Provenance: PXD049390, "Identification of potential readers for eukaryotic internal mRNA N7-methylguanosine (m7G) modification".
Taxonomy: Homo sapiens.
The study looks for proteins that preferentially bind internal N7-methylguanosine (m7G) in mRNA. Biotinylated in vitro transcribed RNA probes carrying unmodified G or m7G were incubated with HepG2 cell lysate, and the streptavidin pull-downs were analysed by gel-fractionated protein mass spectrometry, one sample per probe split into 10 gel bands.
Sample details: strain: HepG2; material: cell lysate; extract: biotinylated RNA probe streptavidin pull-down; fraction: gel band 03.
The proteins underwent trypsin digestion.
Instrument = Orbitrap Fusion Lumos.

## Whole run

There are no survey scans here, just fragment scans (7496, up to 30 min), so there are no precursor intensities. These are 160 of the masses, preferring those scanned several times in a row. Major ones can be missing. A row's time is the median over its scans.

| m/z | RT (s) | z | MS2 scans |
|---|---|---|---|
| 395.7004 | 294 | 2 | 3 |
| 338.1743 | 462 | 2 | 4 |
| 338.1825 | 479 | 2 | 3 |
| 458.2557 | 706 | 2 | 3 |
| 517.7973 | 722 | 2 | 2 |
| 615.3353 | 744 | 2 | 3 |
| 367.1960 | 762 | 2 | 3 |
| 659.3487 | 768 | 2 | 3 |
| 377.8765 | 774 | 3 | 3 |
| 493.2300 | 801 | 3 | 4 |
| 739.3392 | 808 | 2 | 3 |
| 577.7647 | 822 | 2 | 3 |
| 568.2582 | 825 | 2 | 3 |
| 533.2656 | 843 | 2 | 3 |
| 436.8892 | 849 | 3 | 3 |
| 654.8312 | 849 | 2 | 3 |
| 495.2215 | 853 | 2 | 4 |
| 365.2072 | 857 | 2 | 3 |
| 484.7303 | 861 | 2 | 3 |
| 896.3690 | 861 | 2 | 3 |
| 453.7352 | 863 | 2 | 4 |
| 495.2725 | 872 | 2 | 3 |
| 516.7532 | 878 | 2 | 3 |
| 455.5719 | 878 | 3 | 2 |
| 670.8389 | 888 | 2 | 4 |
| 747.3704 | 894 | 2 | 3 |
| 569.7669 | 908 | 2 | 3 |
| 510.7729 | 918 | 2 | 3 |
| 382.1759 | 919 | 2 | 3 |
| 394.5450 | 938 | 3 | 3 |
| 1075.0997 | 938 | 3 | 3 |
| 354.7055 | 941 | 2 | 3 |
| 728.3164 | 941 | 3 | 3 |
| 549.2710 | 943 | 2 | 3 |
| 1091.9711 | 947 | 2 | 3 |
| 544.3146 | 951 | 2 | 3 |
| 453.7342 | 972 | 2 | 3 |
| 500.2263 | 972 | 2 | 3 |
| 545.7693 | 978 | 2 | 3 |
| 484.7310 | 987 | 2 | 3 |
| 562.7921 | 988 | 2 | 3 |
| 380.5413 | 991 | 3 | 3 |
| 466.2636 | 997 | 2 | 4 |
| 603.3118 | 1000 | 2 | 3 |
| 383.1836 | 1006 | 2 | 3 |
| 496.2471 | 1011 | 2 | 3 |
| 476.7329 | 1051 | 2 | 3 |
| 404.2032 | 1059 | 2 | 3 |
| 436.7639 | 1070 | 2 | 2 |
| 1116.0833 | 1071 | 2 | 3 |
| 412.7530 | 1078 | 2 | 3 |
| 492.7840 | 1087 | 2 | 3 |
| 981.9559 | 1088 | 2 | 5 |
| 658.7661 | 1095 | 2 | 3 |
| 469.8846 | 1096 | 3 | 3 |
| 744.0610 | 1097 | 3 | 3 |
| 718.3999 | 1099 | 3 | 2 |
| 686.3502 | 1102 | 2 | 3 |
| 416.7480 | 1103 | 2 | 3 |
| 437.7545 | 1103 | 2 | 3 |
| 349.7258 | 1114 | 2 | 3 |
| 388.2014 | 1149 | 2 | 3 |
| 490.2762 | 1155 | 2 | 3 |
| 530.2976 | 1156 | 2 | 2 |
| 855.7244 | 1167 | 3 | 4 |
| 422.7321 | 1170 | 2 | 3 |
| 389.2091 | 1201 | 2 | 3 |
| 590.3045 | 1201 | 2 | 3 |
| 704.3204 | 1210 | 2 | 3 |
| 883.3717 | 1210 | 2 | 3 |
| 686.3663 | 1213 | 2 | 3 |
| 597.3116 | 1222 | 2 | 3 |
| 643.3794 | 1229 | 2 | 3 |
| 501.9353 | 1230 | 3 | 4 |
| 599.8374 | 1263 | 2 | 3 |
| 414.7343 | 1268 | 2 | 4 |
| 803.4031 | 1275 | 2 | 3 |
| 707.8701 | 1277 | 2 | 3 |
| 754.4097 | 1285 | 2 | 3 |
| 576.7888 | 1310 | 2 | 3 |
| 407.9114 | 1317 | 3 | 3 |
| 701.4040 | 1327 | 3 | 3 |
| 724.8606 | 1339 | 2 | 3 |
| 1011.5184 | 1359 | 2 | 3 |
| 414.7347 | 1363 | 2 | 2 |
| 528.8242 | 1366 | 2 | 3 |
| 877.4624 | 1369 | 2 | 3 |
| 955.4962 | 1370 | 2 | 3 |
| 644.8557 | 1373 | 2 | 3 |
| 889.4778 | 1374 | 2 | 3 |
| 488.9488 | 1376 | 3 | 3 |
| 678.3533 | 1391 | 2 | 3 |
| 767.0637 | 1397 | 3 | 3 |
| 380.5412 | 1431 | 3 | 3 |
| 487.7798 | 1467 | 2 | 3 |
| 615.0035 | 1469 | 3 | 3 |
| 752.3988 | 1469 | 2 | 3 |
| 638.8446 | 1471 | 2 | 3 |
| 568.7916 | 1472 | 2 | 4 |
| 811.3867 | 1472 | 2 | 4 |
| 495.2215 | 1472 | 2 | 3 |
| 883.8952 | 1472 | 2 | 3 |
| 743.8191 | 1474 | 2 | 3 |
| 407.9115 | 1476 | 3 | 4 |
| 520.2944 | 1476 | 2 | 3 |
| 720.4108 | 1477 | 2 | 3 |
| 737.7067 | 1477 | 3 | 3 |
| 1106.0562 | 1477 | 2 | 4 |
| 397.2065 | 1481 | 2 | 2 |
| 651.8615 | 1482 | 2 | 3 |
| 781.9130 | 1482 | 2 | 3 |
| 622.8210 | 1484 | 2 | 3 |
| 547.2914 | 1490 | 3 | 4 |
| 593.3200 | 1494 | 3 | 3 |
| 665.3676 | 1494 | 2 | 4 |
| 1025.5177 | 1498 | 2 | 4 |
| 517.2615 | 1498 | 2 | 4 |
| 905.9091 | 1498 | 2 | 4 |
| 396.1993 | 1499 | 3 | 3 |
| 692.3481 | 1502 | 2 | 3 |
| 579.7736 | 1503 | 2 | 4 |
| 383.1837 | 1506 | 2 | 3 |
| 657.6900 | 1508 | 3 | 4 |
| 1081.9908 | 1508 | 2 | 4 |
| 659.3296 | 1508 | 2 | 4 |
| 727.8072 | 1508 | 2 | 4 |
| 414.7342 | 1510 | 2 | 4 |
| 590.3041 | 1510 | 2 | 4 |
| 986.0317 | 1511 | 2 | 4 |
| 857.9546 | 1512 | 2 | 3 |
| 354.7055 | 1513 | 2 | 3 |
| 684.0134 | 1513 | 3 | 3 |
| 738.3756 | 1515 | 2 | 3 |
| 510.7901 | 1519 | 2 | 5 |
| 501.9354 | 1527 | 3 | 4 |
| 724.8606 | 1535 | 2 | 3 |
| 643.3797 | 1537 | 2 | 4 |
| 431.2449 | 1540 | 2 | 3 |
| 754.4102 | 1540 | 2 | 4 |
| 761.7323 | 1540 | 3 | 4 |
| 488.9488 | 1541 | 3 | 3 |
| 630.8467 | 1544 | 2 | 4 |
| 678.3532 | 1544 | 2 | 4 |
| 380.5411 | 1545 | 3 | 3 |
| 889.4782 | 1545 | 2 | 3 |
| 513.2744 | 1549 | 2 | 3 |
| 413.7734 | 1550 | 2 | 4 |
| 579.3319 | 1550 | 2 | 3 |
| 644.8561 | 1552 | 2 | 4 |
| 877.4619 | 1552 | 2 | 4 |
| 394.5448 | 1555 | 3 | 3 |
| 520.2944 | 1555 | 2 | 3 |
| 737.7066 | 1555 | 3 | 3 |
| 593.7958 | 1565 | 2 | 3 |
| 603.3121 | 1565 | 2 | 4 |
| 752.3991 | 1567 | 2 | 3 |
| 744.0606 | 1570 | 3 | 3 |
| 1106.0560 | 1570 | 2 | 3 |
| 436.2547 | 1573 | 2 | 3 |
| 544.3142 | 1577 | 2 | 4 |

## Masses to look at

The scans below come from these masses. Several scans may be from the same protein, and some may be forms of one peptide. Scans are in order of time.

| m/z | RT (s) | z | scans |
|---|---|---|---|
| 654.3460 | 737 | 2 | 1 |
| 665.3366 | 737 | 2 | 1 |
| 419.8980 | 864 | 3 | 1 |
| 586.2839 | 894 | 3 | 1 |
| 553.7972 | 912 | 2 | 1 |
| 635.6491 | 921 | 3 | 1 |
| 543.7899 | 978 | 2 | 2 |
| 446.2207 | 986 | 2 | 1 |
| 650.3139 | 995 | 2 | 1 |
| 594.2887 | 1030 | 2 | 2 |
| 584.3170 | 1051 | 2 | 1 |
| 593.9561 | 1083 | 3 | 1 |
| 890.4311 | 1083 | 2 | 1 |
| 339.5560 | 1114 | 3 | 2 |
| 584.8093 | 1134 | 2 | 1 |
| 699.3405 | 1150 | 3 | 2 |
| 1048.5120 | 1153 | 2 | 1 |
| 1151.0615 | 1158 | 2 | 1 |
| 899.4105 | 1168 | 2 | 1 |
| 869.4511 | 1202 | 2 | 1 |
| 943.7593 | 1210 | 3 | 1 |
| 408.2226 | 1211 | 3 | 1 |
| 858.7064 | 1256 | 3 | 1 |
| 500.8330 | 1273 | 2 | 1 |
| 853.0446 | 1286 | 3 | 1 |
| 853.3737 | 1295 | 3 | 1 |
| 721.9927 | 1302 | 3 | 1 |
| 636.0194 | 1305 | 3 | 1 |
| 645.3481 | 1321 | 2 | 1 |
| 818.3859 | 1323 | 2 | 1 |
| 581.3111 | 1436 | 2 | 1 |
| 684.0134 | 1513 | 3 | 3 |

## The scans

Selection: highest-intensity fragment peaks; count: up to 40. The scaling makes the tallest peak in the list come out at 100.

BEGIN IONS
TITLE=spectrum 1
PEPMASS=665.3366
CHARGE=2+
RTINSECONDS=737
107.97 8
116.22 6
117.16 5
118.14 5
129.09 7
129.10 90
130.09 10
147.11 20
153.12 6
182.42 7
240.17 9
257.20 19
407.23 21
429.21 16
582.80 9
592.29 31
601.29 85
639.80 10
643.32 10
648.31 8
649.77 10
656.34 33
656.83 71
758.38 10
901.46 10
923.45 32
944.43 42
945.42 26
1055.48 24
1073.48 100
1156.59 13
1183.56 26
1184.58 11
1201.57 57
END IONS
Putative peptide: KKEGETVEPYK, carrying a sodium ion in place of a proton (+21.982 Da) at an undetermined site
Probability correct: 0.90
Lower-ranked matches: -
Source protein: ATP-dependent RNA helicase A (DHX9, Q08211)
Explained peaks: y1-H2O = 129.10, y1-NH3 = 130.09, y1 = 147.11, b2-NH3 = 240.17, b2 = 257.20, y3 = 407.23, b10++ = 592.29, y10++ = 601.29, precursor-H2O++ = 656.34, precursor-NH3++ = 656.83, y6 = 758.38, b8 = 923.45, y8 = 944.43, y9-H2O = 1055.48, y9 = 1073.48, b10 = 1183.56, y10 = 1201.57

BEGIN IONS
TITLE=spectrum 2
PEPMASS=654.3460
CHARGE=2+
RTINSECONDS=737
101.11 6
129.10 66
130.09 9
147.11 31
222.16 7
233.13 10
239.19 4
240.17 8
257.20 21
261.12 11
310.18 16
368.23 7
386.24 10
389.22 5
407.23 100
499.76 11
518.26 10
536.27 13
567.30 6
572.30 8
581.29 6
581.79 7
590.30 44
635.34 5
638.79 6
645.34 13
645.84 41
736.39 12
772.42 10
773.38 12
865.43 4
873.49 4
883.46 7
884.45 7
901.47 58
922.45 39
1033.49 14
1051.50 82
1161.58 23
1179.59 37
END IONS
Relative to scan 1, the neutral mass is about 21.98 Da lighter. Recurring here: that scan's b2, y1 and y3. Shifted by that mass, divided by the ion's charge: scan 1's b8 to 901.47, b10 to 1161.58, b10++ to 581.29, y6 to 736.39, y8 to 922.45.
Putative peptide: KKEGETVEPYK
Probability correct: 0.99
Lower-ranked matches: -
Source protein: ATP-dependent RNA helicase A (DHX9, Q08211)
Explained peaks: a1 = 101.11, y1-H2O = 129.10, y1-NH3 = 130.09, y1 = 147.11, int(PY-CO) = 233.13, b2-H2O = 239.19, b2-NH3 = 240.17, b2 = 257.20, int(PY) = 261.12, y2 = 310.18, b3-H2O = 368.23, b3 = 386.24, y3-H2O = 389.22, y3 = 407.23, b9++ = 499.76, y4-H2O = 518.26, y4 = 536.27, b5 = 572.30, b10++ = 581.29, y10-NH3++ = 581.79, y10++ = 590.30, y5 = 635.34, precursor-H2O++ = 645.34, precursor-NH3++ = 645.84, y6 = 736.39, b7 = 772.42, y7 = 865.43, b8-H2O = 883.46, b8-NH3 = 884.45, b8 = 901.47, y8 = 922.45, y9-H2O = 1033.49, y9 = 1051.50, b10 = 1161.58, y10 = 1179.59

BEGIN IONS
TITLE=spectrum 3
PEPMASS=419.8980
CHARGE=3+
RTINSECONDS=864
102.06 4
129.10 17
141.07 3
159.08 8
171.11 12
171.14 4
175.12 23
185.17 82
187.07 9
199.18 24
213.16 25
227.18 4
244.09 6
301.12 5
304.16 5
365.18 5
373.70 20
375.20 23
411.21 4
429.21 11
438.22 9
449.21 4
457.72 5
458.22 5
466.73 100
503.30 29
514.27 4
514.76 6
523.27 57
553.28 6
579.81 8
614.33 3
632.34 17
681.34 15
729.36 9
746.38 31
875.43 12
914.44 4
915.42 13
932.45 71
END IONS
Putative peptide: VLIGENEKAER
Probability correct: 0.99
Lower-ranked matches: -
Source protein: Double-stranded RNA-specific adenosine deaminase (ADAR, P55265)
Explained peaks: immonium E = 102.06, int(GE-CO) = 159.08, int(IG) = 171.11, y1 = 175.12, a2 = 185.17, int(GE) = 187.07, int(LI-CO) = 199.18, b2 = 213.16, int(LI) = 227.18, int(EN) = 244.09, int(GEN) = 301.12, y2 = 304.16, y6-NH3++ = 365.18, y6++ = 373.70, y3 = 375.20, y7-H2O++ = 429.21, y7++ = 438.22, y8-H2O++ = 457.72, y8-NH3++ = 458.22, y8++ = 466.73, y4 = 503.30, y9-H2O++ = 514.27, y9-NH3++ = 514.76, y9++ = 523.27, y10++ = 579.81, y5-H2O = 614.33, y5 = 632.34, y6-NH3 = 729.36, y6 = 746.38, y7 = 875.43, y8-H2O = 914.44, y8-NH3 = 915.42, y8 = 932.45

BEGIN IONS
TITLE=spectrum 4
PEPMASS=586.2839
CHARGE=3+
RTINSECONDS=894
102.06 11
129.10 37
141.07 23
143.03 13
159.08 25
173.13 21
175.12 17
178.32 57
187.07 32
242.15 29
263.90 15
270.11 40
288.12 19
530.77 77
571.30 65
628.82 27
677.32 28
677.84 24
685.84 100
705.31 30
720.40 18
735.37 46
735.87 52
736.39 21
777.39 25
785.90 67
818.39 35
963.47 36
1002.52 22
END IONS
Putative peptide: GETVNDC(+57.02)HAEIISRR
Probability correct: 0.90
Lower-ranked matches: -
Source protein: Double-stranded RNA-specific adenosine deaminase (ADAR, P55265)
Explained peaks: immonium E = 102.06, a2 = 159.08, y1 = 175.12, b2 = 187.07, b3-H2O = 270.11, b3 = 288.12, y9++ = 571.30, y10++ = 628.82, y11-NH3++ = 677.32, y11++ = 685.84, b13-NH3++ = 705.31, y12++ = 735.37, y12++ M+1 = 735.87, y13-NH3++ = 777.39, y13++ = 785.90

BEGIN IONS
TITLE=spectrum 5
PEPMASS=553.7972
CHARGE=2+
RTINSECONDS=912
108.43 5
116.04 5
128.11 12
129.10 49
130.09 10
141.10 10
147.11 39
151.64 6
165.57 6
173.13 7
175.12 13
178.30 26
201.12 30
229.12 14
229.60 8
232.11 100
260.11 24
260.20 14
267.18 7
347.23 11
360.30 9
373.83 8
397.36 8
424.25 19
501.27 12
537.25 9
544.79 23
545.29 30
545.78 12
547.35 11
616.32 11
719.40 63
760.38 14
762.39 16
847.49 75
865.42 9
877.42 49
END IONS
Putative peptide: C(+57.02)VKGDSLSLK
Probability correct: 0.99
Lower-ranked matches: -
Source protein: Double-stranded RNA-specific adenosine deaminase (ADAR, P55265)
Explained peaks: y1-H2O = 129.10, y1-NH3 = 130.09, y1 = 147.11, int(SL-CO) = 173.13, int(SL) = 201.12, a2 = 232.11, b2 = 260.11, y2 = 260.20, y3 = 347.23, y8++ = 424.25, precursor-H2O++ = 544.79, precursor-NH3++ = 545.29, y5 = 547.35, y7 = 719.40, y8 = 847.49

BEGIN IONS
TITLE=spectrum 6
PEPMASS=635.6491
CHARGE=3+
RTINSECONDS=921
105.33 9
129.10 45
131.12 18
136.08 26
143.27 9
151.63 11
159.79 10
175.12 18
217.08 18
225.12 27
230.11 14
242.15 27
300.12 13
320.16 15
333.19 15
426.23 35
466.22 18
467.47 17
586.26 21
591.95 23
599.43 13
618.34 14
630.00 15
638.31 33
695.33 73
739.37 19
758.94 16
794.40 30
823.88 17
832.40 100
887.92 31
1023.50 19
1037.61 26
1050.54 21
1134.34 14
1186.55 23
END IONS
Putative peptide: IQGEYKYTQVGPDHNR
Probability correct: 0.99
Lower-ranked matches: -
Source protein: ATP-dependent RNA helicase A (DHX9, Q08211)
Explained peaks: immonium Y = 136.08, y1 = 175.12, b2-NH3 = 225.12, int(TQ) = 230.11, b2 = 242.15, y3 = 426.23, y5 = 638.31, y6 = 695.33, y12++ = 739.37, y7 = 794.40, y14-NH3++ = 823.88, y14++ = 832.40, y15-NH3++ = 887.92, y9 = 1023.50, y10 = 1186.55

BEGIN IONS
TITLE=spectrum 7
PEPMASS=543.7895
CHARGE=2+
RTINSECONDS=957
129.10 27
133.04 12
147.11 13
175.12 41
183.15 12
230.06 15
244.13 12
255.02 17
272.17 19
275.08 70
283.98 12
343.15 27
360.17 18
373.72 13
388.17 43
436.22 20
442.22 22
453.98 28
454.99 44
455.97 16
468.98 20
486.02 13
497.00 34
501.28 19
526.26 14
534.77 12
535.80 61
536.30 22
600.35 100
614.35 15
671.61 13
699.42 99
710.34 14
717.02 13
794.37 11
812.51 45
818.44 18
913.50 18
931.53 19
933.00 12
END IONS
Putative peptide: C(+57.02)NIVVTQPR
Probability correct: 0.99
Lower-ranked matches: -
Source protein: ATP-dependent RNA helicase A (DHX9, Q08211)
Explained peaks: a1 = 133.04, y1 = 175.12, y2 = 272.17, b2 = 275.08, a3 = 360.17, b3 = 388.17, y4 = 501.28, y5 = 600.35, y6 = 699.42, y7 = 812.51

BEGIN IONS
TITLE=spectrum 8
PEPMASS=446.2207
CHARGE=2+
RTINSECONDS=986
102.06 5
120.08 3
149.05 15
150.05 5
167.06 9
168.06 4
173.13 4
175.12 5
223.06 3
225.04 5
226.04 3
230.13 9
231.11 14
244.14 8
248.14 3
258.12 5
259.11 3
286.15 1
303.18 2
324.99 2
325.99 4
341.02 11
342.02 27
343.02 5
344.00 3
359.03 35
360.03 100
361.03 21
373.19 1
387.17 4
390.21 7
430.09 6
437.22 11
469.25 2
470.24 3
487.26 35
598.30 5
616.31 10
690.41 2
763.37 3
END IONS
Putative peptide: QFEPSQR
Probability correct: 0.99
Lower-ranked matches: -
Source protein: ATP-dependent RNA helicase A (DHX9, Q08211)
Explained peaks: immonium E = 102.06, immonium F = 120.08, y1 = 175.12, y4++ = 244.14, a2 = 248.14, b2-H2O = 258.12, b2-NH3 = 259.11, y2-NH3 = 286.15, y2 = 303.18, y3-NH3 = 373.19, b3-H2O = 387.17, y3 = 390.21, precursor-H2O++ = 437.22, y4-H2O = 469.25, y4-NH3 = 470.24, y4 = 487.26, y5-H2O = 598.30, y5 = 616.31, y6 = 763.37

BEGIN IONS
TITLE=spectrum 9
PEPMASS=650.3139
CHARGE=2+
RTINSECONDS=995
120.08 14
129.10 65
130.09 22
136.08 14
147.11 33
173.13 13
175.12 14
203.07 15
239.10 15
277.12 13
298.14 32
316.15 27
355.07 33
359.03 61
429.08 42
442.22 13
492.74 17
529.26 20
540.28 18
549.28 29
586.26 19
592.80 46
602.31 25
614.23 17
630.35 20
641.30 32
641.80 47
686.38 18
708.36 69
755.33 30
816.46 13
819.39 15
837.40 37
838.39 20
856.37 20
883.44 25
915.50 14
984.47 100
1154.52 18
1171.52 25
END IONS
Putative peptide: DSIFEPAKGGEK with a sodium ion in place of a proton (+21.982 Da); the site is not settled
Probability correct: 0.90
Lower-ranked matches: -
Source protein: Double-stranded RNA-specific adenosine deaminase (ADAR, P55265)
Explained peaks: immonium F = 120.08, y1-H2O = 129.10, y1-NH3 = 130.09, y1 = 147.11, b2 = 203.07, int(FE) = 277.12, y2 = 298.14, b3 = 316.15, y9++ = 492.74, y5 = 540.28, y10++ = 549.28, y11++ = 592.80, precursor-H2O++ = 641.30, precursor-NH3++ = 641.80, y7 = 708.36, y8-H2O = 819.39, y8 = 837.40, y9 = 984.47

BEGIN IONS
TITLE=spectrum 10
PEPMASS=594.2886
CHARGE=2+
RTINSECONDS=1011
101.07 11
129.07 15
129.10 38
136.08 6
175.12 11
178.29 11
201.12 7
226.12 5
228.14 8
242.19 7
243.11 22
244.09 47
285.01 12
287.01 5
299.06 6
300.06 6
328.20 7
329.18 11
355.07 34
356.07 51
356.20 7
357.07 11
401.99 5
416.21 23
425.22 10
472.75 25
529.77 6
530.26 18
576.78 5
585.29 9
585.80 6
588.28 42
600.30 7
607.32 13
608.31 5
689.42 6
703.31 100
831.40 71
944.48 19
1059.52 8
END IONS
Putative peptide: GAN(+0.98)LKDYYSR
Probability correct: 0.99
Lower-ranked matches: -
Source protein: ATP-dependent RNA helicase A (DHX9, Q08211)
Explained peaks: a2 = 101.07, b2 = 129.07, immonium Y = 136.08, y1 = 175.12, int(LK) = 242.19, b3 = 244.09, y6++ = 416.21, y3 = 425.22, y7++ = 472.75, y8++ = 530.26, precursor-H2O++ = 585.29, y4 = 588.28, b6 = 600.30, y5 = 703.31, y6 = 831.40, y7 = 944.48, y8 = 1059.52

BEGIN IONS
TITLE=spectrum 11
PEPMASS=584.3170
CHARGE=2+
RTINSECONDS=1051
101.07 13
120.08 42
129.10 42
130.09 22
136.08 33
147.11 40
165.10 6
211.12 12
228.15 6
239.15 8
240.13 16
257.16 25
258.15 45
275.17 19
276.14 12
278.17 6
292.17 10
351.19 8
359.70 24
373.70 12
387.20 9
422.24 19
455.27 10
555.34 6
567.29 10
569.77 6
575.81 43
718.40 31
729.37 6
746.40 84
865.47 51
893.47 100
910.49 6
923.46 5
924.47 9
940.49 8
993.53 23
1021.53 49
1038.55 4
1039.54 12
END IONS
Putative peptide: ARLNQYFQK
Probability correct: 0.99
Lower-ranked matches: -
Source protein: ATP-dependent RNA helicase A (DHX9, Q08211)
Explained peaks: immonium Q = 101.07, immonium F = 120.08, y1-H2O = 129.10, y1-NH3 = 130.09, immonium Y = 136.08, y1 = 147.11, b2-NH3 = 211.12, b2 = 228.15, y2-H2O = 257.16, y2-NH3 = 258.15, y2 = 275.17, int(FQ) = 276.14, b5++ = 292.17, b6++ = 373.70, y3 = 422.24, b4 = 455.27, y4-H2O = 567.29, precursor-NH3++ = 575.81, a6 = 718.40, b6-NH3 = 729.37, b6 = 746.40, a7 = 865.47, b7 = 893.47, y7-NH3 = 923.46, y7 = 940.49, a8 = 993.53, b8 = 1021.53

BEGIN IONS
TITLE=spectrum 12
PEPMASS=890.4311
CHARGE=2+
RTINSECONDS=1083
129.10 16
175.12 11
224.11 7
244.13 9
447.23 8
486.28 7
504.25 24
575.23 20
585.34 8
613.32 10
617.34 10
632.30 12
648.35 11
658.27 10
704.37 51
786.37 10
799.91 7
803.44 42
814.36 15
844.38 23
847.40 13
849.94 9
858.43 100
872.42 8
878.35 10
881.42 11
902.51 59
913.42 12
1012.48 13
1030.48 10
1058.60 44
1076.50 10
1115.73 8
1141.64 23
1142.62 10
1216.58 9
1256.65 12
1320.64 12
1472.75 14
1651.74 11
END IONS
Putative peptide: KDSEDM(+15.99)GVVVSLGTGNR
Probability correct: 0.99
Lower-ranked matches: -
Source protein: Double-stranded RNA-specific adenosine deaminase (ADAR, P55265)
Explained peaks: y1 = 175.12, b2 = 244.13, y4 = 447.23, y5 = 504.25, b5 = 575.23, y6 = 617.34, b6-CH4SO = 658.27, y7 = 704.37, y8 = 803.44, b8-CH4SO = 814.36, precursor-CH4SO++ = 858.43, b8 = 878.35, precursor-H2O++ = 881.42, y9 = 902.51, b9-CH4SO = 913.42, y11 = 1058.60, b10 = 1076.50, y12-CH4SO = 1141.64, y15-CH4SO = 1472.75, y16 = 1651.74

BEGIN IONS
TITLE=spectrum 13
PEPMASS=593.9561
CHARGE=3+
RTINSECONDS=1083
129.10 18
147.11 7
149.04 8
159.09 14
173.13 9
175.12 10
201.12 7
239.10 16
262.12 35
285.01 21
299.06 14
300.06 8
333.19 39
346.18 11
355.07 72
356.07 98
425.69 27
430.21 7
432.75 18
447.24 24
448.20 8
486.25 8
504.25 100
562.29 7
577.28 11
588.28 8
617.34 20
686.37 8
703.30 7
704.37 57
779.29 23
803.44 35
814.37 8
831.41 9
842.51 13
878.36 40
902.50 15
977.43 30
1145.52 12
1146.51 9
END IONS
Same neutral mass as scan 12, in a different charge state and at about the same time. Shared peaks include that scan's b8, y1, y4, y5, y6, y7, y8 and y9.
Putative peptide: KDSEDM(+15.99)GVVVSLGTGNR
Probability correct: 0.99
Lower-ranked matches: -
Source protein: Double-stranded RNA-specific adenosine deaminase (ADAR, P55265)
Explained peaks: int(SL-CO) = 173.13, y1 = 175.12, int(SL) = 201.12, y3 = 346.18, y4-NH3 = 430.21, y4 = 447.24, y5-H2O = 486.25, y5 = 504.25, precursor-NH3+++ = 588.28, y6 = 617.34, y7 = 704.37, b7 = 779.29, y8 = 803.44, b8 = 878.36, y9 = 902.50, b9 = 977.43, b11-H2O = 1145.52, b11-NH3 = 1146.51

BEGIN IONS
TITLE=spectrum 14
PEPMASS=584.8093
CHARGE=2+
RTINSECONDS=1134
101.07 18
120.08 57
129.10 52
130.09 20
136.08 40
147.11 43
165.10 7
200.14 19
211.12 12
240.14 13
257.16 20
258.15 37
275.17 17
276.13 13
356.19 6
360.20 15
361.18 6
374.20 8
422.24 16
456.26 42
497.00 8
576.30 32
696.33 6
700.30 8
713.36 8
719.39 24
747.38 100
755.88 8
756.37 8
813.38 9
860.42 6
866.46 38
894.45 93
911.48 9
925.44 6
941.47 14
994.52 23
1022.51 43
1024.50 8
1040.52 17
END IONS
Relative to scan 11, this peptide measures about 0.98 Da heavier. The peaks in common include that scan's y1, y2 and y3. Moved by the same mass, divided by the ion's charge: scan 11's b4 to 456.26, b6 to 747.38, b6++ to 374.20, b7 to 894.45, b8 to 1022.51.
Putative peptide: ARLN(+0.98)QYFQK
Probability correct: 0.99
Lower-ranked matches: -
Source protein: ATP-dependent RNA helicase A (DHX9, Q08211)
Explained peaks: immonium Q = 101.07, immonium F = 120.08, y1-H2O = 129.10, y1-NH3 = 130.09, immonium Y = 136.08, y1 = 147.11, b2-NH3 = 211.12, y2-H2O = 257.16, y2-NH3 = 258.15, y2 = 275.17, int(FQ) = 276.13, b6++ = 374.20, y3 = 422.24, b4 = 456.26, precursor-NH3++ = 576.30, a6 = 719.39, b6 = 747.38, a7 = 866.46, b7 = 894.45, y7 = 941.47, a8 = 994.52, b8 = 1022.51

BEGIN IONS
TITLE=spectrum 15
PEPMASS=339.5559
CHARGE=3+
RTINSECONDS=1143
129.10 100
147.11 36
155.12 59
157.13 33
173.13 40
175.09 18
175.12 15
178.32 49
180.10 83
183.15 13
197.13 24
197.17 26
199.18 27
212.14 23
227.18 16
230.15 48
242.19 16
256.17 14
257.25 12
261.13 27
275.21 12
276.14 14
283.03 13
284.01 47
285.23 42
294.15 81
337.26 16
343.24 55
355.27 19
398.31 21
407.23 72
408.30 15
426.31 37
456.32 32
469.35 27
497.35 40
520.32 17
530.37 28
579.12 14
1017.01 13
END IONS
Putative peptide: KILAAIIM(+15.99)K
Probability correct: 0.99
Lower-ranked matches: -
Source protein: Double-stranded RNA-specific adenosine deaminase (ADAR, P55265)
Explained peaks: y1-H2O = 129.10, y1 = 147.11, y2-CH4SO = 230.15, b2 = 242.19, int(LAA) = 256.17, y2-H2O = 276.14, y2 = 294.15, b3-H2O = 337.26, y3-CH4SO = 343.24, b3 = 355.27, a4 = 398.31, y3 = 407.23, b4-H2O = 408.30, b4 = 426.31, y4-CH4SO = 456.32, a5 = 469.35, b5 = 497.35, y4 = 520.32

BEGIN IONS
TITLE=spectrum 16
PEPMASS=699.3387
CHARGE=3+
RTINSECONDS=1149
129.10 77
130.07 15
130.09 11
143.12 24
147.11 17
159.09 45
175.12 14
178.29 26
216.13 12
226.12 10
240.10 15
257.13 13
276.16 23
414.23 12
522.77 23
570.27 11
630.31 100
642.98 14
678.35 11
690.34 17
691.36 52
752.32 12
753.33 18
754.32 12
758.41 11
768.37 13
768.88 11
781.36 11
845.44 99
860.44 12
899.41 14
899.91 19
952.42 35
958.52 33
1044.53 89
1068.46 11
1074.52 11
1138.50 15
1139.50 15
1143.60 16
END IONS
Putative peptide: GLKDM(+15.99)GYGNWISKPQEEK
Probability correct: 0.99
Lower-ranked matches: -
Source protein: Double-stranded RNA-specific adenosine deaminase (ADAR, P55265)
Explained peaks: y1-H2O = 129.10, y1-NH3 = 130.09, a2 = 143.12, y1 = 147.11, immonium W = 159.09, int(SK) = 216.13, int(PQ) = 226.12, y2 = 276.16, b4 = 414.23, y5 = 630.31, y6 = 758.41, b7 = 781.36, y7 = 845.44, y15++ = 899.41, y15++ M+1 = 899.91, b9 = 952.42, y8 = 958.52, b10 = 1138.50, b10 M+1 = 1139.50

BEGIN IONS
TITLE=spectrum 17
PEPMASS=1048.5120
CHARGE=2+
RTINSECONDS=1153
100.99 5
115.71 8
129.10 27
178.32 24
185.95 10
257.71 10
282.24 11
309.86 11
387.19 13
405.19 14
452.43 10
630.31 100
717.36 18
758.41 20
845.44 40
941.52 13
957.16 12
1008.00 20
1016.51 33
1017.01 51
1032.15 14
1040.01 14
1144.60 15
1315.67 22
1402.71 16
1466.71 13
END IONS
The same neutral mass as scan 16, in a different charge state and at about the same time. Shared peaks include scan 16's y5, y6 and y7.
Putative peptide: GLKDM(+15.99)GYGNWISKPQEEK
Probability correct: 0.90
Lower-ranked matches: -
Source protein: Double-stranded RNA-specific adenosine deaminase (ADAR, P55265)
Explained peaks: y1-H2O = 129.10, y3-H2O = 387.19, y3 = 405.19, y5 = 630.31, b7-CH4SO = 717.36, y6 = 758.41, y7 = 845.44, precursor-CH4SO++ = 1016.51, precursor-CH4SO++ M+1 = 1017.01, precursor-NH3++ = 1040.01, y9 = 1144.60, y11 = 1315.67, b13-CH4SO = 1402.71, b13 = 1466.71

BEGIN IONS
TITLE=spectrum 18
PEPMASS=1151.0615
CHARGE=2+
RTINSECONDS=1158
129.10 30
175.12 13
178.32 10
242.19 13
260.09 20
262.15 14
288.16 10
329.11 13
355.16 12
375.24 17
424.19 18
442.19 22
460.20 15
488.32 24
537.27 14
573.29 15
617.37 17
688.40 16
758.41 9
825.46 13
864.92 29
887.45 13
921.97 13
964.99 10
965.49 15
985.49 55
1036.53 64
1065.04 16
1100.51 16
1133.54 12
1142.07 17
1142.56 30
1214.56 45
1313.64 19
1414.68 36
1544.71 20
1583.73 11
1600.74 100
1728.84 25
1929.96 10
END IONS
Putative peptide: GDSLSLKGETVNDC(+57.02)HAEIISR
Probability correct: 0.99
Lower-ranked matches: -
Source protein: Double-stranded RNA-specific adenosine deaminase (ADAR, P55265)
Explained peaks: y1 = 175.12, int(LK) = 242.19, b3 = 260.09, y2 = 262.15, int(SLS) = 288.16, b4-H2O = 355.16, y3 = 375.24, b5-H2O = 442.19, b5 = 460.20, y4 = 488.32, b6 = 573.29, y5 = 617.37, y6 = 688.40, b8 = 758.41, y7 = 825.46, y15++ = 864.92, b9 = 887.45, y17++ = 964.99, y17++ M+1 = 965.49, y8 = 985.49, y19++ = 1065.04, y9 = 1100.51, precursor-H2O++ = 1142.07, precursor-NH3++ = 1142.56, y10 = 1214.56, y11 = 1313.64, y12 = 1414.68, y14-NH3 = 1583.73, y14 = 1600.74, y15 = 1728.84

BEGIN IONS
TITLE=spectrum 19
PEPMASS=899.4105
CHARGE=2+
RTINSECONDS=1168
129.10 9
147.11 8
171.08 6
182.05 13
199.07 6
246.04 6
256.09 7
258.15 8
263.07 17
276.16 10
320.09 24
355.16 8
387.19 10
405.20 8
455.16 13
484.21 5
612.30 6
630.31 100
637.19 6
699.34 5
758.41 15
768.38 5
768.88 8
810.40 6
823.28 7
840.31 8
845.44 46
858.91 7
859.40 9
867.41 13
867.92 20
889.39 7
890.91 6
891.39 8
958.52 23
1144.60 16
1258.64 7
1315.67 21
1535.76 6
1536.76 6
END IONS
Compared with scan 16, the neutral mass is about 298.19 Da lighter. The peaks in common include that scan's y1, y2, y5, y6, y7 and y8. Shifted by that mass: scan 16's b10 to 840.31 (b7 here).
Putative peptide: DM(+15.99)GYGNWISKPQEEK
Probability correct: 0.99
Lower-ranked matches: -
Source protein: Double-stranded RNA-specific adenosine deaminase (ADAR, P55265)
Explained peaks: y1-H2O = 129.10, y1 = 147.11, b2-CH4SO = 199.07, b3-CH4SO = 256.09, y2-H2O = 258.15, b2 = 263.07, y2 = 276.16, b3 = 320.09, int(PQE) = 355.16, y3-H2O = 387.19, y3 = 405.20, int(PQEE) = 484.21, y5-H2O = 612.30, y5 = 630.31, b6-NH3 = 637.19, y6 = 758.41, y13++ = 768.38, y13++ M+1 = 768.88, b7-NH3 = 823.28, b7 = 840.31, y7 = 845.44, precursor-CH4SO++ = 867.41, precursor-CH4SO++ M+1 = 867.92, b8-CH4SO = 889.39, precursor-NH3++ = 890.91, y8 = 958.52, y9 = 1144.60, y10 = 1258.64, y11 = 1315.67, y13 = 1535.76, y13 M+1 = 1536.76

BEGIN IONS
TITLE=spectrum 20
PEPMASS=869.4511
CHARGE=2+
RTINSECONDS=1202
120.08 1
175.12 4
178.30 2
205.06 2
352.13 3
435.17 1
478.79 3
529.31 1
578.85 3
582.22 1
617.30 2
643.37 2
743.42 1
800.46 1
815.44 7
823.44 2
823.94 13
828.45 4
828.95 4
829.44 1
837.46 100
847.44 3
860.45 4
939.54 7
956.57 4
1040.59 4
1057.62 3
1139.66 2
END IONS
Putative peptide: M(+15.99)GFTEVTPVTGASLRR
Probability correct: 0.90
Lower-ranked matches: -
Source protein: Double-stranded RNA-specific adenosine deaminase (ADAR, P55265)
Explained peaks: immonium F = 120.08, y1 = 175.12, b2 = 205.06, b3 = 352.13, b4-H2O = 435.17, y9++ = 478.79, y10++ = 529.31, y11++ = 578.85, b5 = 582.22, b6-CH4SO = 617.30, y12++ = 643.37, y7-NH3 = 743.42, precursor-CH4SO++ = 837.46, precursor-H2O++ = 860.45, y9-NH3 = 939.54, y9 = 956.57, y10-NH3 = 1040.59, y10 = 1057.62, y11-NH3 = 1139.66

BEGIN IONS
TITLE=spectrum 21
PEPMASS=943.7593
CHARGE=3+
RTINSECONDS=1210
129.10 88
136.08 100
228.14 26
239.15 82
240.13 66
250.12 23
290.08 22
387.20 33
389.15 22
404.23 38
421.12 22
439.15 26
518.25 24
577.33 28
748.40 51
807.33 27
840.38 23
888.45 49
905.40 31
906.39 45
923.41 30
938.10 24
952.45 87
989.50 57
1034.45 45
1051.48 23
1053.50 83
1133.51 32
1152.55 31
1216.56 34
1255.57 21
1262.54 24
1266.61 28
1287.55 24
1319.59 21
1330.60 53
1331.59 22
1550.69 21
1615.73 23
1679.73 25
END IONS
Putative peptide: QKFMC(+57.02)EVQVEGYNYTGM(+15.99)GNSTNKK
Probability correct: 0.90
Lower-ranked matches: -
Source protein: ATP-dependent RNA helicase A (DHX9, Q08211)
Explained peaks: y1-H2O = 129.10, immonium Y = 136.08, int(VQ) = 228.14, b2-H2O = 239.15, b2-NH3 = 240.13, int(C(+57.02)E) = 290.08, b3-NH3 = 387.20, int(C(+57.02)EV) = 389.15, b3 = 404.23, int(MC(+57.02)E) = 421.12, b4-NH3 = 518.25, y5 = 577.33, y7 = 748.40, y15++ = 840.38, y9-CH4SO = 888.45, b7-H2O = 905.40, b7-NH3 = 906.39, b7 = 923.41, precursor-NH3+++ = 938.10, y9 = 952.45, y10-CH4SO = 989.50, b8-NH3 = 1034.45, b8 = 1051.48, y10 = 1053.50, b9-NH3 = 1133.51, y11 = 1216.56, b10-NH3 = 1262.54, y12-CH4SO = 1266.61, b11-NH3 = 1319.59, y12 = 1330.60, y14 = 1550.69, y15 = 1679.73

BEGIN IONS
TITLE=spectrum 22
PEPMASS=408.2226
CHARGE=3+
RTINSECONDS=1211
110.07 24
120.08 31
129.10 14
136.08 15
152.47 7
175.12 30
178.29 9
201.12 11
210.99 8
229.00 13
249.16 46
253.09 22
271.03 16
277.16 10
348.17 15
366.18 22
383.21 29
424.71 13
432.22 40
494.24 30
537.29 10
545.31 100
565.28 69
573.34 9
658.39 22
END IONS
Putative peptide: HDLQAILQER
Probability correct: 0.99
Lower-ranked matches: -
Source protein: ATP-dependent RNA helicase A (DHX9, Q08211)
Explained peaks: immonium H = 110.07, y1 = 175.12, b2 = 253.09, b3-H2O = 348.17, b3 = 366.18, y3 = 432.22, b4 = 494.24, y4 = 545.31, b5 = 565.28, y5 = 658.39

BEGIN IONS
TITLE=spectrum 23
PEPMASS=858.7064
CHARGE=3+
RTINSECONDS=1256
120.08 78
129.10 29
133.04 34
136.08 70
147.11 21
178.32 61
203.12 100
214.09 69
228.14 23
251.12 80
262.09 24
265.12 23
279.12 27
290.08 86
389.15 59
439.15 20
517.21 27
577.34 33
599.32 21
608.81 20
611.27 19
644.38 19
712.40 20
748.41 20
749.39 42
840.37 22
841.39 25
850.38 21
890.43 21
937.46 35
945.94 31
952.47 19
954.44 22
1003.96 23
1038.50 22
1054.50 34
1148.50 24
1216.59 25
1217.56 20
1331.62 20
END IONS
Putative peptide: FMC(+57.02)EVQVEGYNYTGM(+15.99)GN(+0.98)STNKK
Probability correct: 0.45
Lower-ranked matches: FMC(+57.02)EVQVEGYN(+0.98)YTGM(+15.99)GNSTNKK [0.15]; FMC(+57.02)EVQ(+0.98)VEGYNYTGM(+15.99)GNSTNKK [0.15]
Source protein: ATP-dependent RNA helicase A (DHX9, Q08211), if the peptide is right
Explained peaks, assuming the first: immonium F = 120.08, y1-H2O = 129.10, immonium C(cam) = 133.04, immonium Y = 136.08, y1 = 147.11, a2 = 251.12, int(GM(+15.99)G) = 262.09, b2 = 279.12, int(C(+57.02)EV) = 389.15, b3 = 439.15, int(C(+57.02)EVQ) = 517.21, y5 = 577.34, y7 = 749.39, y17-NH3++ = 945.94, y17++ = 954.44, y18++ = 1003.96, y10 = 1054.50, y20++ = 1148.50, y11 = 1217.56, y12 = 1331.62

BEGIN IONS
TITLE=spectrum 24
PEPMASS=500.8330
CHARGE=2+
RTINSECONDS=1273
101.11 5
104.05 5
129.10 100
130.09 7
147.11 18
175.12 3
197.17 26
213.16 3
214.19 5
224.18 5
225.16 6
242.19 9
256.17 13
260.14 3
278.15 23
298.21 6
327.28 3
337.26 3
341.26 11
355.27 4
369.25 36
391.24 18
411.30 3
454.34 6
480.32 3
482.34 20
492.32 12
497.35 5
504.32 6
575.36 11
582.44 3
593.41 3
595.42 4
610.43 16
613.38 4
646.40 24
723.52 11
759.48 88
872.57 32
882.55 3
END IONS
Relative to scan 15, the neutral mass is about 15.99 Da lighter. The peaks in common include scan 15's b2, b3, b5 and y1. Shifted by that mass: scan 15's y2 to 278.15, y3 to 391.24, y4 to 504.32.
Putative peptide: KILAAIIMK
Probability correct: 0.99
Lower-ranked matches: -
Source protein: Double-stranded RNA-specific adenosine deaminase (ADAR, P55265)
Explained peaks: a1 = 101.11, immonium M = 104.05, y1-H2O = 129.10, y1-NH3 = 130.09, y1 = 147.11, a2 = 214.19, b2-H2O = 224.18, b2-NH3 = 225.16, b2 = 242.19, int(LAA) = 256.17, y2-H2O = 260.14, y2 = 278.15, int(ILA) = 298.21, a3 = 327.28, b3-H2O = 337.26, b3 = 355.27, int(ILAA) = 369.25, y3 = 391.24, b5-NH3 = 480.32, precursor-NH3++ = 492.32, b5 = 497.35, y4 = 504.32, y5 = 575.36, a6 = 582.44, b6-NH3 = 593.41, b6 = 610.43, y6 = 646.40, b7 = 723.52, y7 = 759.48, y8 = 872.57

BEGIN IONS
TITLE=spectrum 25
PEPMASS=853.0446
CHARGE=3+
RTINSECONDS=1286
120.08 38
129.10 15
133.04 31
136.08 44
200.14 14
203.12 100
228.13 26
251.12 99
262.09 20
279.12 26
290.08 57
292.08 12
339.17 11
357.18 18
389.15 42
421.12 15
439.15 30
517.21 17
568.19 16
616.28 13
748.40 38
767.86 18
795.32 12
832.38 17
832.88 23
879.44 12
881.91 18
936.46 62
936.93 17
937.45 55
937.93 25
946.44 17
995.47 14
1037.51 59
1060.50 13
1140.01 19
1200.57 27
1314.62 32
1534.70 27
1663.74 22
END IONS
Putative peptide: FMC(+57.02)EVQVEGYNYTGMGNSTNKK
Probability correct: 0.99
Lower-ranked matches: -
Source protein: ATP-dependent RNA helicase A (DHX9, Q08211)
Explained peaks: immonium F = 120.08, y1-H2O = 129.10, immonium C(cam) = 133.04, immonium Y = 136.08, int(VQ-CO) = 200.14, int(VQ) = 228.13, a2 = 251.12, int(C(+57.02)E-CO) = 262.09, b2 = 279.12, int(C(+57.02)E) = 290.08, int(MC(+57.02)) = 292.08, int(EVQ-H2O) = 339.17, int(EVQ) = 357.18, int(C(+57.02)EV) = 389.15, int(MC(+57.02)E) = 421.12, b3 = 439.15, int(C(+57.02)EVQ) = 517.21, b4 = 568.19, y7 = 748.40, y14++ = 767.86, b6 = 795.32, y15++ = 832.38, y15++ M+1 = 832.88, y8 = 879.44, y16++ = 881.91, y9 = 936.46, y17-H2O++ = 936.93, y18++ = 995.47, y10 = 1037.51, y20++ = 1140.01, y11 = 1200.57, y12 = 1314.62, y14 = 1534.70, y15 = 1663.74

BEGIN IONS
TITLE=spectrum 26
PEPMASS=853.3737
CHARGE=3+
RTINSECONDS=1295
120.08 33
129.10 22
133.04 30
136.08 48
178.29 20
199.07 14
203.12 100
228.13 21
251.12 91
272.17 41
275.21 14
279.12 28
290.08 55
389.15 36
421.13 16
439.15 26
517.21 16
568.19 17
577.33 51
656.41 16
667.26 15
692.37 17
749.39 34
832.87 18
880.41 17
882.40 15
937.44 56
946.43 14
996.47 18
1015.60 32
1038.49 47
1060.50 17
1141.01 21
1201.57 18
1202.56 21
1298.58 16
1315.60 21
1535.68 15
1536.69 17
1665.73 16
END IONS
Against scan 25, the neutral mass is about 0.99 Da heavier. Recurring here: that scan's b2, b3 and b4. Shifted by that mass: that scan's y7 to 749.39, y8 to 880.41, y9 to 937.44, y10 to 1038.49, y11 to 1201.57.
Putative peptide: FMC(+57.02)EVQVEGYNYTGMGN(+0.98)STNKK
Probability correct: 0.90
Lower-ranked matches: FMC(+57.02)EVQVEGYNYTGMGNSTN(+0.98)KK [0.05]
Source protein: ATP-dependent RNA helicase A (DHX9, Q08211)
Explained peaks, assuming the first: immonium F = 120.08, y1-H2O = 129.10, immonium C(cam) = 133.04, immonium Y = 136.08, int(VQ) = 228.13, a2 = 251.12, y2 = 275.21, b2 = 279.12, int(C(+57.02)E) = 290.08, int(C(+57.02)EV) = 389.15, b3 = 439.15, int(C(+57.02)EVQ) = 517.21, b4 = 568.19, y5 = 577.33, b5 = 667.26, y6 = 692.37, y7 = 749.39, y15++ = 832.87, y8 = 880.41, y16++ = 882.40, y9 = 937.44, y17++ = 946.43, y10 = 1038.49, y19++ = 1060.50, y11 = 1201.57, y12-NH3 = 1298.58, y12 = 1315.60, y14 = 1535.68, y14 M+1 = 1536.69

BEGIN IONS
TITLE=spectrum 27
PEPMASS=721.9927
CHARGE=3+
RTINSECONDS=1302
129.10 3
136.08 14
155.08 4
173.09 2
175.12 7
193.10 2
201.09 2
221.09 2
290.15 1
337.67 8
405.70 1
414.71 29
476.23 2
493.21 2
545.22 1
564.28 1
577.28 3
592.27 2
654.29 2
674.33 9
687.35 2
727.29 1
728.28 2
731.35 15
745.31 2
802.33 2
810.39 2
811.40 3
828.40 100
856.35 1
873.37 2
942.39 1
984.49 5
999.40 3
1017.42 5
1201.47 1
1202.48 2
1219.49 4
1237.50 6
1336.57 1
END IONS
Putative peptide: AENN(+0.98)SEVGASGYGVPGPTWDR
Probability correct: 0.50
Lower-ranked matches: AEN(+0.98)NSEVGASGYGVPGPTWDR [0.45]
Source protein: ATP-dependent RNA helicase A (DHX9, Q08211)
Explained peaks, assuming the first: immonium Y = 136.08, int(PG) = 155.08, a2 = 173.09, y1 = 175.12, int(GY-CO) = 193.10, b2 = 201.09, int(GY) = 221.09, y2 = 290.15, y5++ = 337.67, y7-H2O++ = 405.70, y7++ = 414.71, y3 = 476.23, y4 = 577.28, int(PGPTWD) = 654.29, y5 = 674.33, b7-H2O = 727.29, b7-NH3 = 728.28, y6 = 731.35, b7 = 745.31, b8 = 802.33, y7-H2O = 810.39, y7 = 828.40, b9 = 873.37, b10-H2O = 942.39, y9 = 984.49, b11-H2O = 999.40, b11 = 1017.42, b13-H2O = 1219.49, b13 = 1237.50, b14 = 1336.57

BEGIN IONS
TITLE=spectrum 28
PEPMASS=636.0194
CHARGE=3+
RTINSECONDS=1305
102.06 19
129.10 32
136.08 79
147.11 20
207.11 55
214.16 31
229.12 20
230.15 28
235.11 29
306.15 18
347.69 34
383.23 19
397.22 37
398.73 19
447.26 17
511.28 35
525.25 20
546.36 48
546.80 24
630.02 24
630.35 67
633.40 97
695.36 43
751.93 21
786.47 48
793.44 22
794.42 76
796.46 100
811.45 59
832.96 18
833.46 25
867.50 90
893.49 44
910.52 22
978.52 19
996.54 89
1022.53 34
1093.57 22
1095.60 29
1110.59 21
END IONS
Putative peptide: QLYHLGVVEAYSGLTKK
Probability correct: 0.99
Lower-ranked matches: -
Source protein: ATP-dependent RNA helicase A (DHX9, Q08211)
Explained peaks: immonium E = 102.06, y1-H2O = 129.10, immonium Y = 136.08, y1 = 147.11, int(AY-CO) = 207.11, a2 = 214.16, int(VE) = 229.12, int(TK) = 230.15, int(AY) = 235.11, b6-H2O++ = 347.69, b7-H2O++ = 397.22, y7++ = 398.73, b9-H2O++ = 511.28, b4-NH3 = 525.25, y5 = 546.36, b10-H2O++ = 546.80, precursor-H2O+++ = 630.02, precursor-NH3+++ = 630.35, y6 = 633.40, b6-NH3 = 695.36, b7-H2O = 793.44, b7-NH3 = 794.42, y7 = 796.46, b7 = 811.45, y15++ = 832.96, y15++ M+1 = 833.46, y8 = 867.50, b8-NH3 = 893.49, b8 = 910.52, y9-H2O = 978.52, y9 = 996.54, b9-NH3 = 1022.53, b10-NH3 = 1093.57, y10 = 1095.60, b10 = 1110.59

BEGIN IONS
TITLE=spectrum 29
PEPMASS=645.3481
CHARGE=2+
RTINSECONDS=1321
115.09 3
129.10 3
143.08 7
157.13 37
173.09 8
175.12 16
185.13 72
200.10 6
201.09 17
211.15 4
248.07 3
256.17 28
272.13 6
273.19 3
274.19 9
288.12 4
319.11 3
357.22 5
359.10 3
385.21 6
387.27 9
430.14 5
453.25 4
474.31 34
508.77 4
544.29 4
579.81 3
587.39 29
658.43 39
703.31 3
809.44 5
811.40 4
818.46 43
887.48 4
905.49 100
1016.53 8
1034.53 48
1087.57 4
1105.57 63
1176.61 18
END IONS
Putative peptide: LAAQ(+0.98)SC(+57.02)ALSLVR
Probability correct: 0.99
Lower-ranked matches: -
Source protein: ATP-dependent RNA helicase A (DHX9, Q08211)
Explained peaks: int(AA-CO) = 115.09, int(AA) = 143.08, a2 = 157.13, int(AQ(+0.98)-CO) = 173.09, y1 = 175.12, b2 = 185.13, int(AQ(+0.98)) = 201.09, int(SC(+57.02)) = 248.07, b3 = 256.17, int(AAQ(+0.98)) = 272.13, y2 = 274.19, int(AQ(+0.98)S) = 288.12, int(SC(+57.02)A) = 319.11, a4 = 357.22, b4 = 385.21, y3 = 387.27, y8++ = 453.25, y4 = 474.31, y9-H2O++ = 508.77, y10-H2O++ = 544.29, y11-H2O++ = 579.81, y5 = 587.39, y6 = 658.43, b7 = 703.31, y7 = 818.46, y8-H2O = 887.48, y8 = 905.49, y9 = 1034.53, y10-H2O = 1087.57, y10 = 1105.57, y11 = 1176.61

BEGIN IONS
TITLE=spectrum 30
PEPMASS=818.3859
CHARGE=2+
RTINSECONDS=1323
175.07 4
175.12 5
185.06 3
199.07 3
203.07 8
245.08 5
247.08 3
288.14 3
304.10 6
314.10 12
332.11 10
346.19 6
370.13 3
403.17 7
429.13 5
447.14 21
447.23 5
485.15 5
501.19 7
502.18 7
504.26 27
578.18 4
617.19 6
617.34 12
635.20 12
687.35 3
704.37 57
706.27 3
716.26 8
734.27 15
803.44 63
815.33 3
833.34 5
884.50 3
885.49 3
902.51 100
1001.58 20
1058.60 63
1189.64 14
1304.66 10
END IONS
Compared with scan 13, the neutral mass is about 144.09 Da lighter. Shared peaks include scan 13's y1, y3, y4, y5, y6, y7, y8 and y9. Moved by the same mass: scan 13's b7 to 635.20 (b6 here), b8 to 734.27 (b7 here), b9 to 833.34 (b8 here).
Putative peptide: DSEDMGVVVSLGTGNR
Probability correct: 0.99
Lower-ranked matches: -
Source protein: Double-stranded RNA-specific adenosine deaminase (ADAR, P55265)
Explained peaks: a2 = 175.07, y1 = 175.12, b2-H2O = 185.06, b2 = 203.07, int(ED) = 245.08, int(DM) = 247.08, int(MGV) = 288.14, int(DMG) = 304.10, b3-H2O = 314.10, b3 = 332.11, y3 = 346.19, int(DMGV) = 403.17, b4-H2O = 429.13, b4 = 447.14, y4 = 447.23, y5 = 504.26, b5 = 578.18, b6-H2O = 617.19, y6 = 617.34, b6 = 635.20, y7-NH3 = 687.35, y7 = 704.37, a7 = 706.27, b7-H2O = 716.26, b7 = 734.27, y8 = 803.44, b8-H2O = 815.33, b8 = 833.34, y9-H2O = 884.50, y9-NH3 = 885.49, y9 = 902.51, y10 = 1001.58, y11 = 1058.60, y12 = 1189.64, y13 = 1304.66

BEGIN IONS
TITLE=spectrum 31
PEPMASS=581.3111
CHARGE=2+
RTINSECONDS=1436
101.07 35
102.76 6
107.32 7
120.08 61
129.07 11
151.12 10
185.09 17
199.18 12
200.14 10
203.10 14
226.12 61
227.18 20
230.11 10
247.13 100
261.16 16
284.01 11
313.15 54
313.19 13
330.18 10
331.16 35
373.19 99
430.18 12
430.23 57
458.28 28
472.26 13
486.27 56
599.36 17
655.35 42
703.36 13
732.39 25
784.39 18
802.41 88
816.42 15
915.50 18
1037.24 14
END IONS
Putative peptide: TTQVPQFILD
Probability correct: 0.99
Lower-ranked matches: -
Source protein: ATP-dependent RNA helicase A (DHX9, Q08211)
Explained peaks: immonium Q = 101.07, immonium F = 120.08, b2-H2O = 185.09, int(IL-CO) = 199.18, b2 = 203.10, int(PQ) = 226.12, int(IL) = 227.18, int(TQ) = 230.11, y2 = 247.13, int(FI) = 261.16, b3-H2O = 313.15, b3 = 331.16, int(PQF) = 373.19, b4 = 430.23, int(VPQF) = 472.26, int(PQFI) = 486.27, int(PQFIL) = 599.36, b6 = 655.35, y6 = 732.39, b7-H2O = 784.39, b7 = 802.41, b8 = 915.50

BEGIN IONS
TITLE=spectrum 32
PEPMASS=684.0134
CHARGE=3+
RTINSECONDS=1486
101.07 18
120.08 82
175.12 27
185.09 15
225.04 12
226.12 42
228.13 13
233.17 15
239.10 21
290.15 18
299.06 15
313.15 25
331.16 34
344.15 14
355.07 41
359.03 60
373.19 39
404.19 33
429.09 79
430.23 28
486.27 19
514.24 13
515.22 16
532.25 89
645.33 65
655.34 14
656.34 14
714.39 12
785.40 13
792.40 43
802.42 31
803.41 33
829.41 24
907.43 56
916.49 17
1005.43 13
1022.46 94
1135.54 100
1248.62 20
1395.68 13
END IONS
Relative to scan 31, the neutral mass is about 888.41 Da heavier. Recurring here: that scan's b3, b4, b6 and b7. Moved by the same mass: scan 31's y2 to 1135.54 (y9 here).
Putative peptide: TTQVPQFILDDFIQNDR
Probability correct: 0.99
Lower-ranked matches: -
Source protein: ATP-dependent RNA helicase A (DHX9, Q08211)
Explained peaks: immonium Q = 101.07, immonium F = 120.08, y1 = 175.12, b2-H2O = 185.09, int(PQ) = 226.12, int(QV) = 228.13, y2 = 290.15, b3-H2O = 313.15, b3 = 331.16, int(LDD) = 344.15, int(PQF) = 373.19, y3 = 404.19, b4 = 430.23, int(PQFI) = 486.27, y4-H2O = 514.24, y4-NH3 = 515.22, y4 = 532.25, y5 = 645.33, b6 = 655.34, int(PQFILD) = 714.39, y6 = 792.40, b7 = 802.42, y7 = 907.43, y8-NH3 = 1005.43, y8 = 1022.46, y9 = 1135.54, y10 = 1248.62

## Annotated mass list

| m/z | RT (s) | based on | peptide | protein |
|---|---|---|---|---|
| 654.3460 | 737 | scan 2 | KKEGETVEPYK | DHX9 |
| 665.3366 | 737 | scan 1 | KKEGETVEPYK and a sodium ion in place of a proton (+21.982 Da), position not fixed by the fragments | DHX9 |
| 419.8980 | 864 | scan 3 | VLIGENEKAER | ADAR |
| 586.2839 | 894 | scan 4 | GETVNDC(+57.02)HAEIISRR | ADAR |
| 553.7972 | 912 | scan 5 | C(+57.02)VKGDSLSLK | ADAR |
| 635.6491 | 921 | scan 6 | IQGEYKYTQVGPDHNR | DHX9 |
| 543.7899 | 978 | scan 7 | C(+57.02)NIVVTQPR | DHX9 |
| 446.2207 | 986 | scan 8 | QFEPSQR | DHX9 |
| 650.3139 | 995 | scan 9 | DSIFEPAKGGEK plus a sodium ion in place of a proton (+21.982 Da), site not determined | ADAR |
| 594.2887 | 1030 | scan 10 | GAN(+0.98)LKDYYSR | DHX9 |
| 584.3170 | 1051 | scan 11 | ARLNQYFQK | DHX9 |
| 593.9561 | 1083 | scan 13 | KDSEDM(+15.99)GVVVSLGTGNR | ADAR |
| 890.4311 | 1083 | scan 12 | KDSEDM(+15.99)GVVVSLGTGNR | ADAR |
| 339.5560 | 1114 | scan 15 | KILAAIIM(+15.99)K | ADAR |
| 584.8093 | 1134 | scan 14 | ARLN(+0.98)QYFQK | DHX9 |
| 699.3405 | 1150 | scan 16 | GLKDM(+15.99)GYGNWISKPQEEK | ADAR |
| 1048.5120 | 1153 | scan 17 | GLKDM(+15.99)GYGNWISKPQEEK | ADAR |
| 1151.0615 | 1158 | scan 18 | GDSLSLKGETVNDC(+57.02)HAEIISR | ADAR |
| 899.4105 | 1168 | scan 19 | DM(+15.99)GYGNWISKPQEEK | ADAR |
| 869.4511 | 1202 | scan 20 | M(+15.99)GFTEVTPVTGASLRR | ADAR |
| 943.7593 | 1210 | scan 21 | QKFMC(+57.02)EVQVEGYNYTGM(+15.99)GNSTNKK | DHX9 |
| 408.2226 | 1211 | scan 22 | HDLQAILQER | DHX9 |
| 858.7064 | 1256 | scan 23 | FMC(+57.02)EVQVEGYNYTGM(+15.99)GN(+0.98)STNKK (only a guess) | DHX9, if the peptide is right |
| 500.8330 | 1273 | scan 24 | KILAAIIMK | ADAR |
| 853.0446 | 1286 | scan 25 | FMC(+57.02)EVQVEGYNYTGMGNSTNKK | DHX9 |
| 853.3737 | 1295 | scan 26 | FMC(+57.02)EVQVEGYNYTGMGN(+0.98)STNKK (site uncertain) | DHX9 |
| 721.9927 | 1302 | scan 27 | AENN(+0.98)SEVGASGYGVPGPTWDR (site uncertain) | DHX9 |
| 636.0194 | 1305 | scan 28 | QLYHLGVVEAYSGLTKK | DHX9 |
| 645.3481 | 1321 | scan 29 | LAAQ(+0.98)SC(+57.02)ALSLVR | DHX9 |
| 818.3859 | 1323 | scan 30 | DSEDMGVVVSLGTGNR | ADAR |
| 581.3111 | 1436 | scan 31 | TTQVPQFILD | DHX9 |
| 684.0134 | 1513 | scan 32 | TTQVPQFILDDFIQNDR | DHX9 |

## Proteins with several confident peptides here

- Scans 1, 2, 6, 7, 8, 10, 11, 14, 21, 22, 25, 26, 27, 28, 29, 31 and 32: 14 peptides of ATP-dependent RNA helicase A (DHX9, Q08211). These scans cover residues 32-55, 121-151, 183-191, 194-209, 237-275, 317-323, 376-385, 418-434 and 438-446 of its 1270 residues. Scan 23 may belong here too.
- Scans 3, 4, 5, 9, 12, 13, 15, 16, 17, 18, 19, 20, 24 and 30: 11 peptides of Double-stranded RNA-specific adenosine deaminase (ADAR, P55265). These scans cover residues 791-817, 867-917, 937-948 and 1202-1219 of its 1226 residues.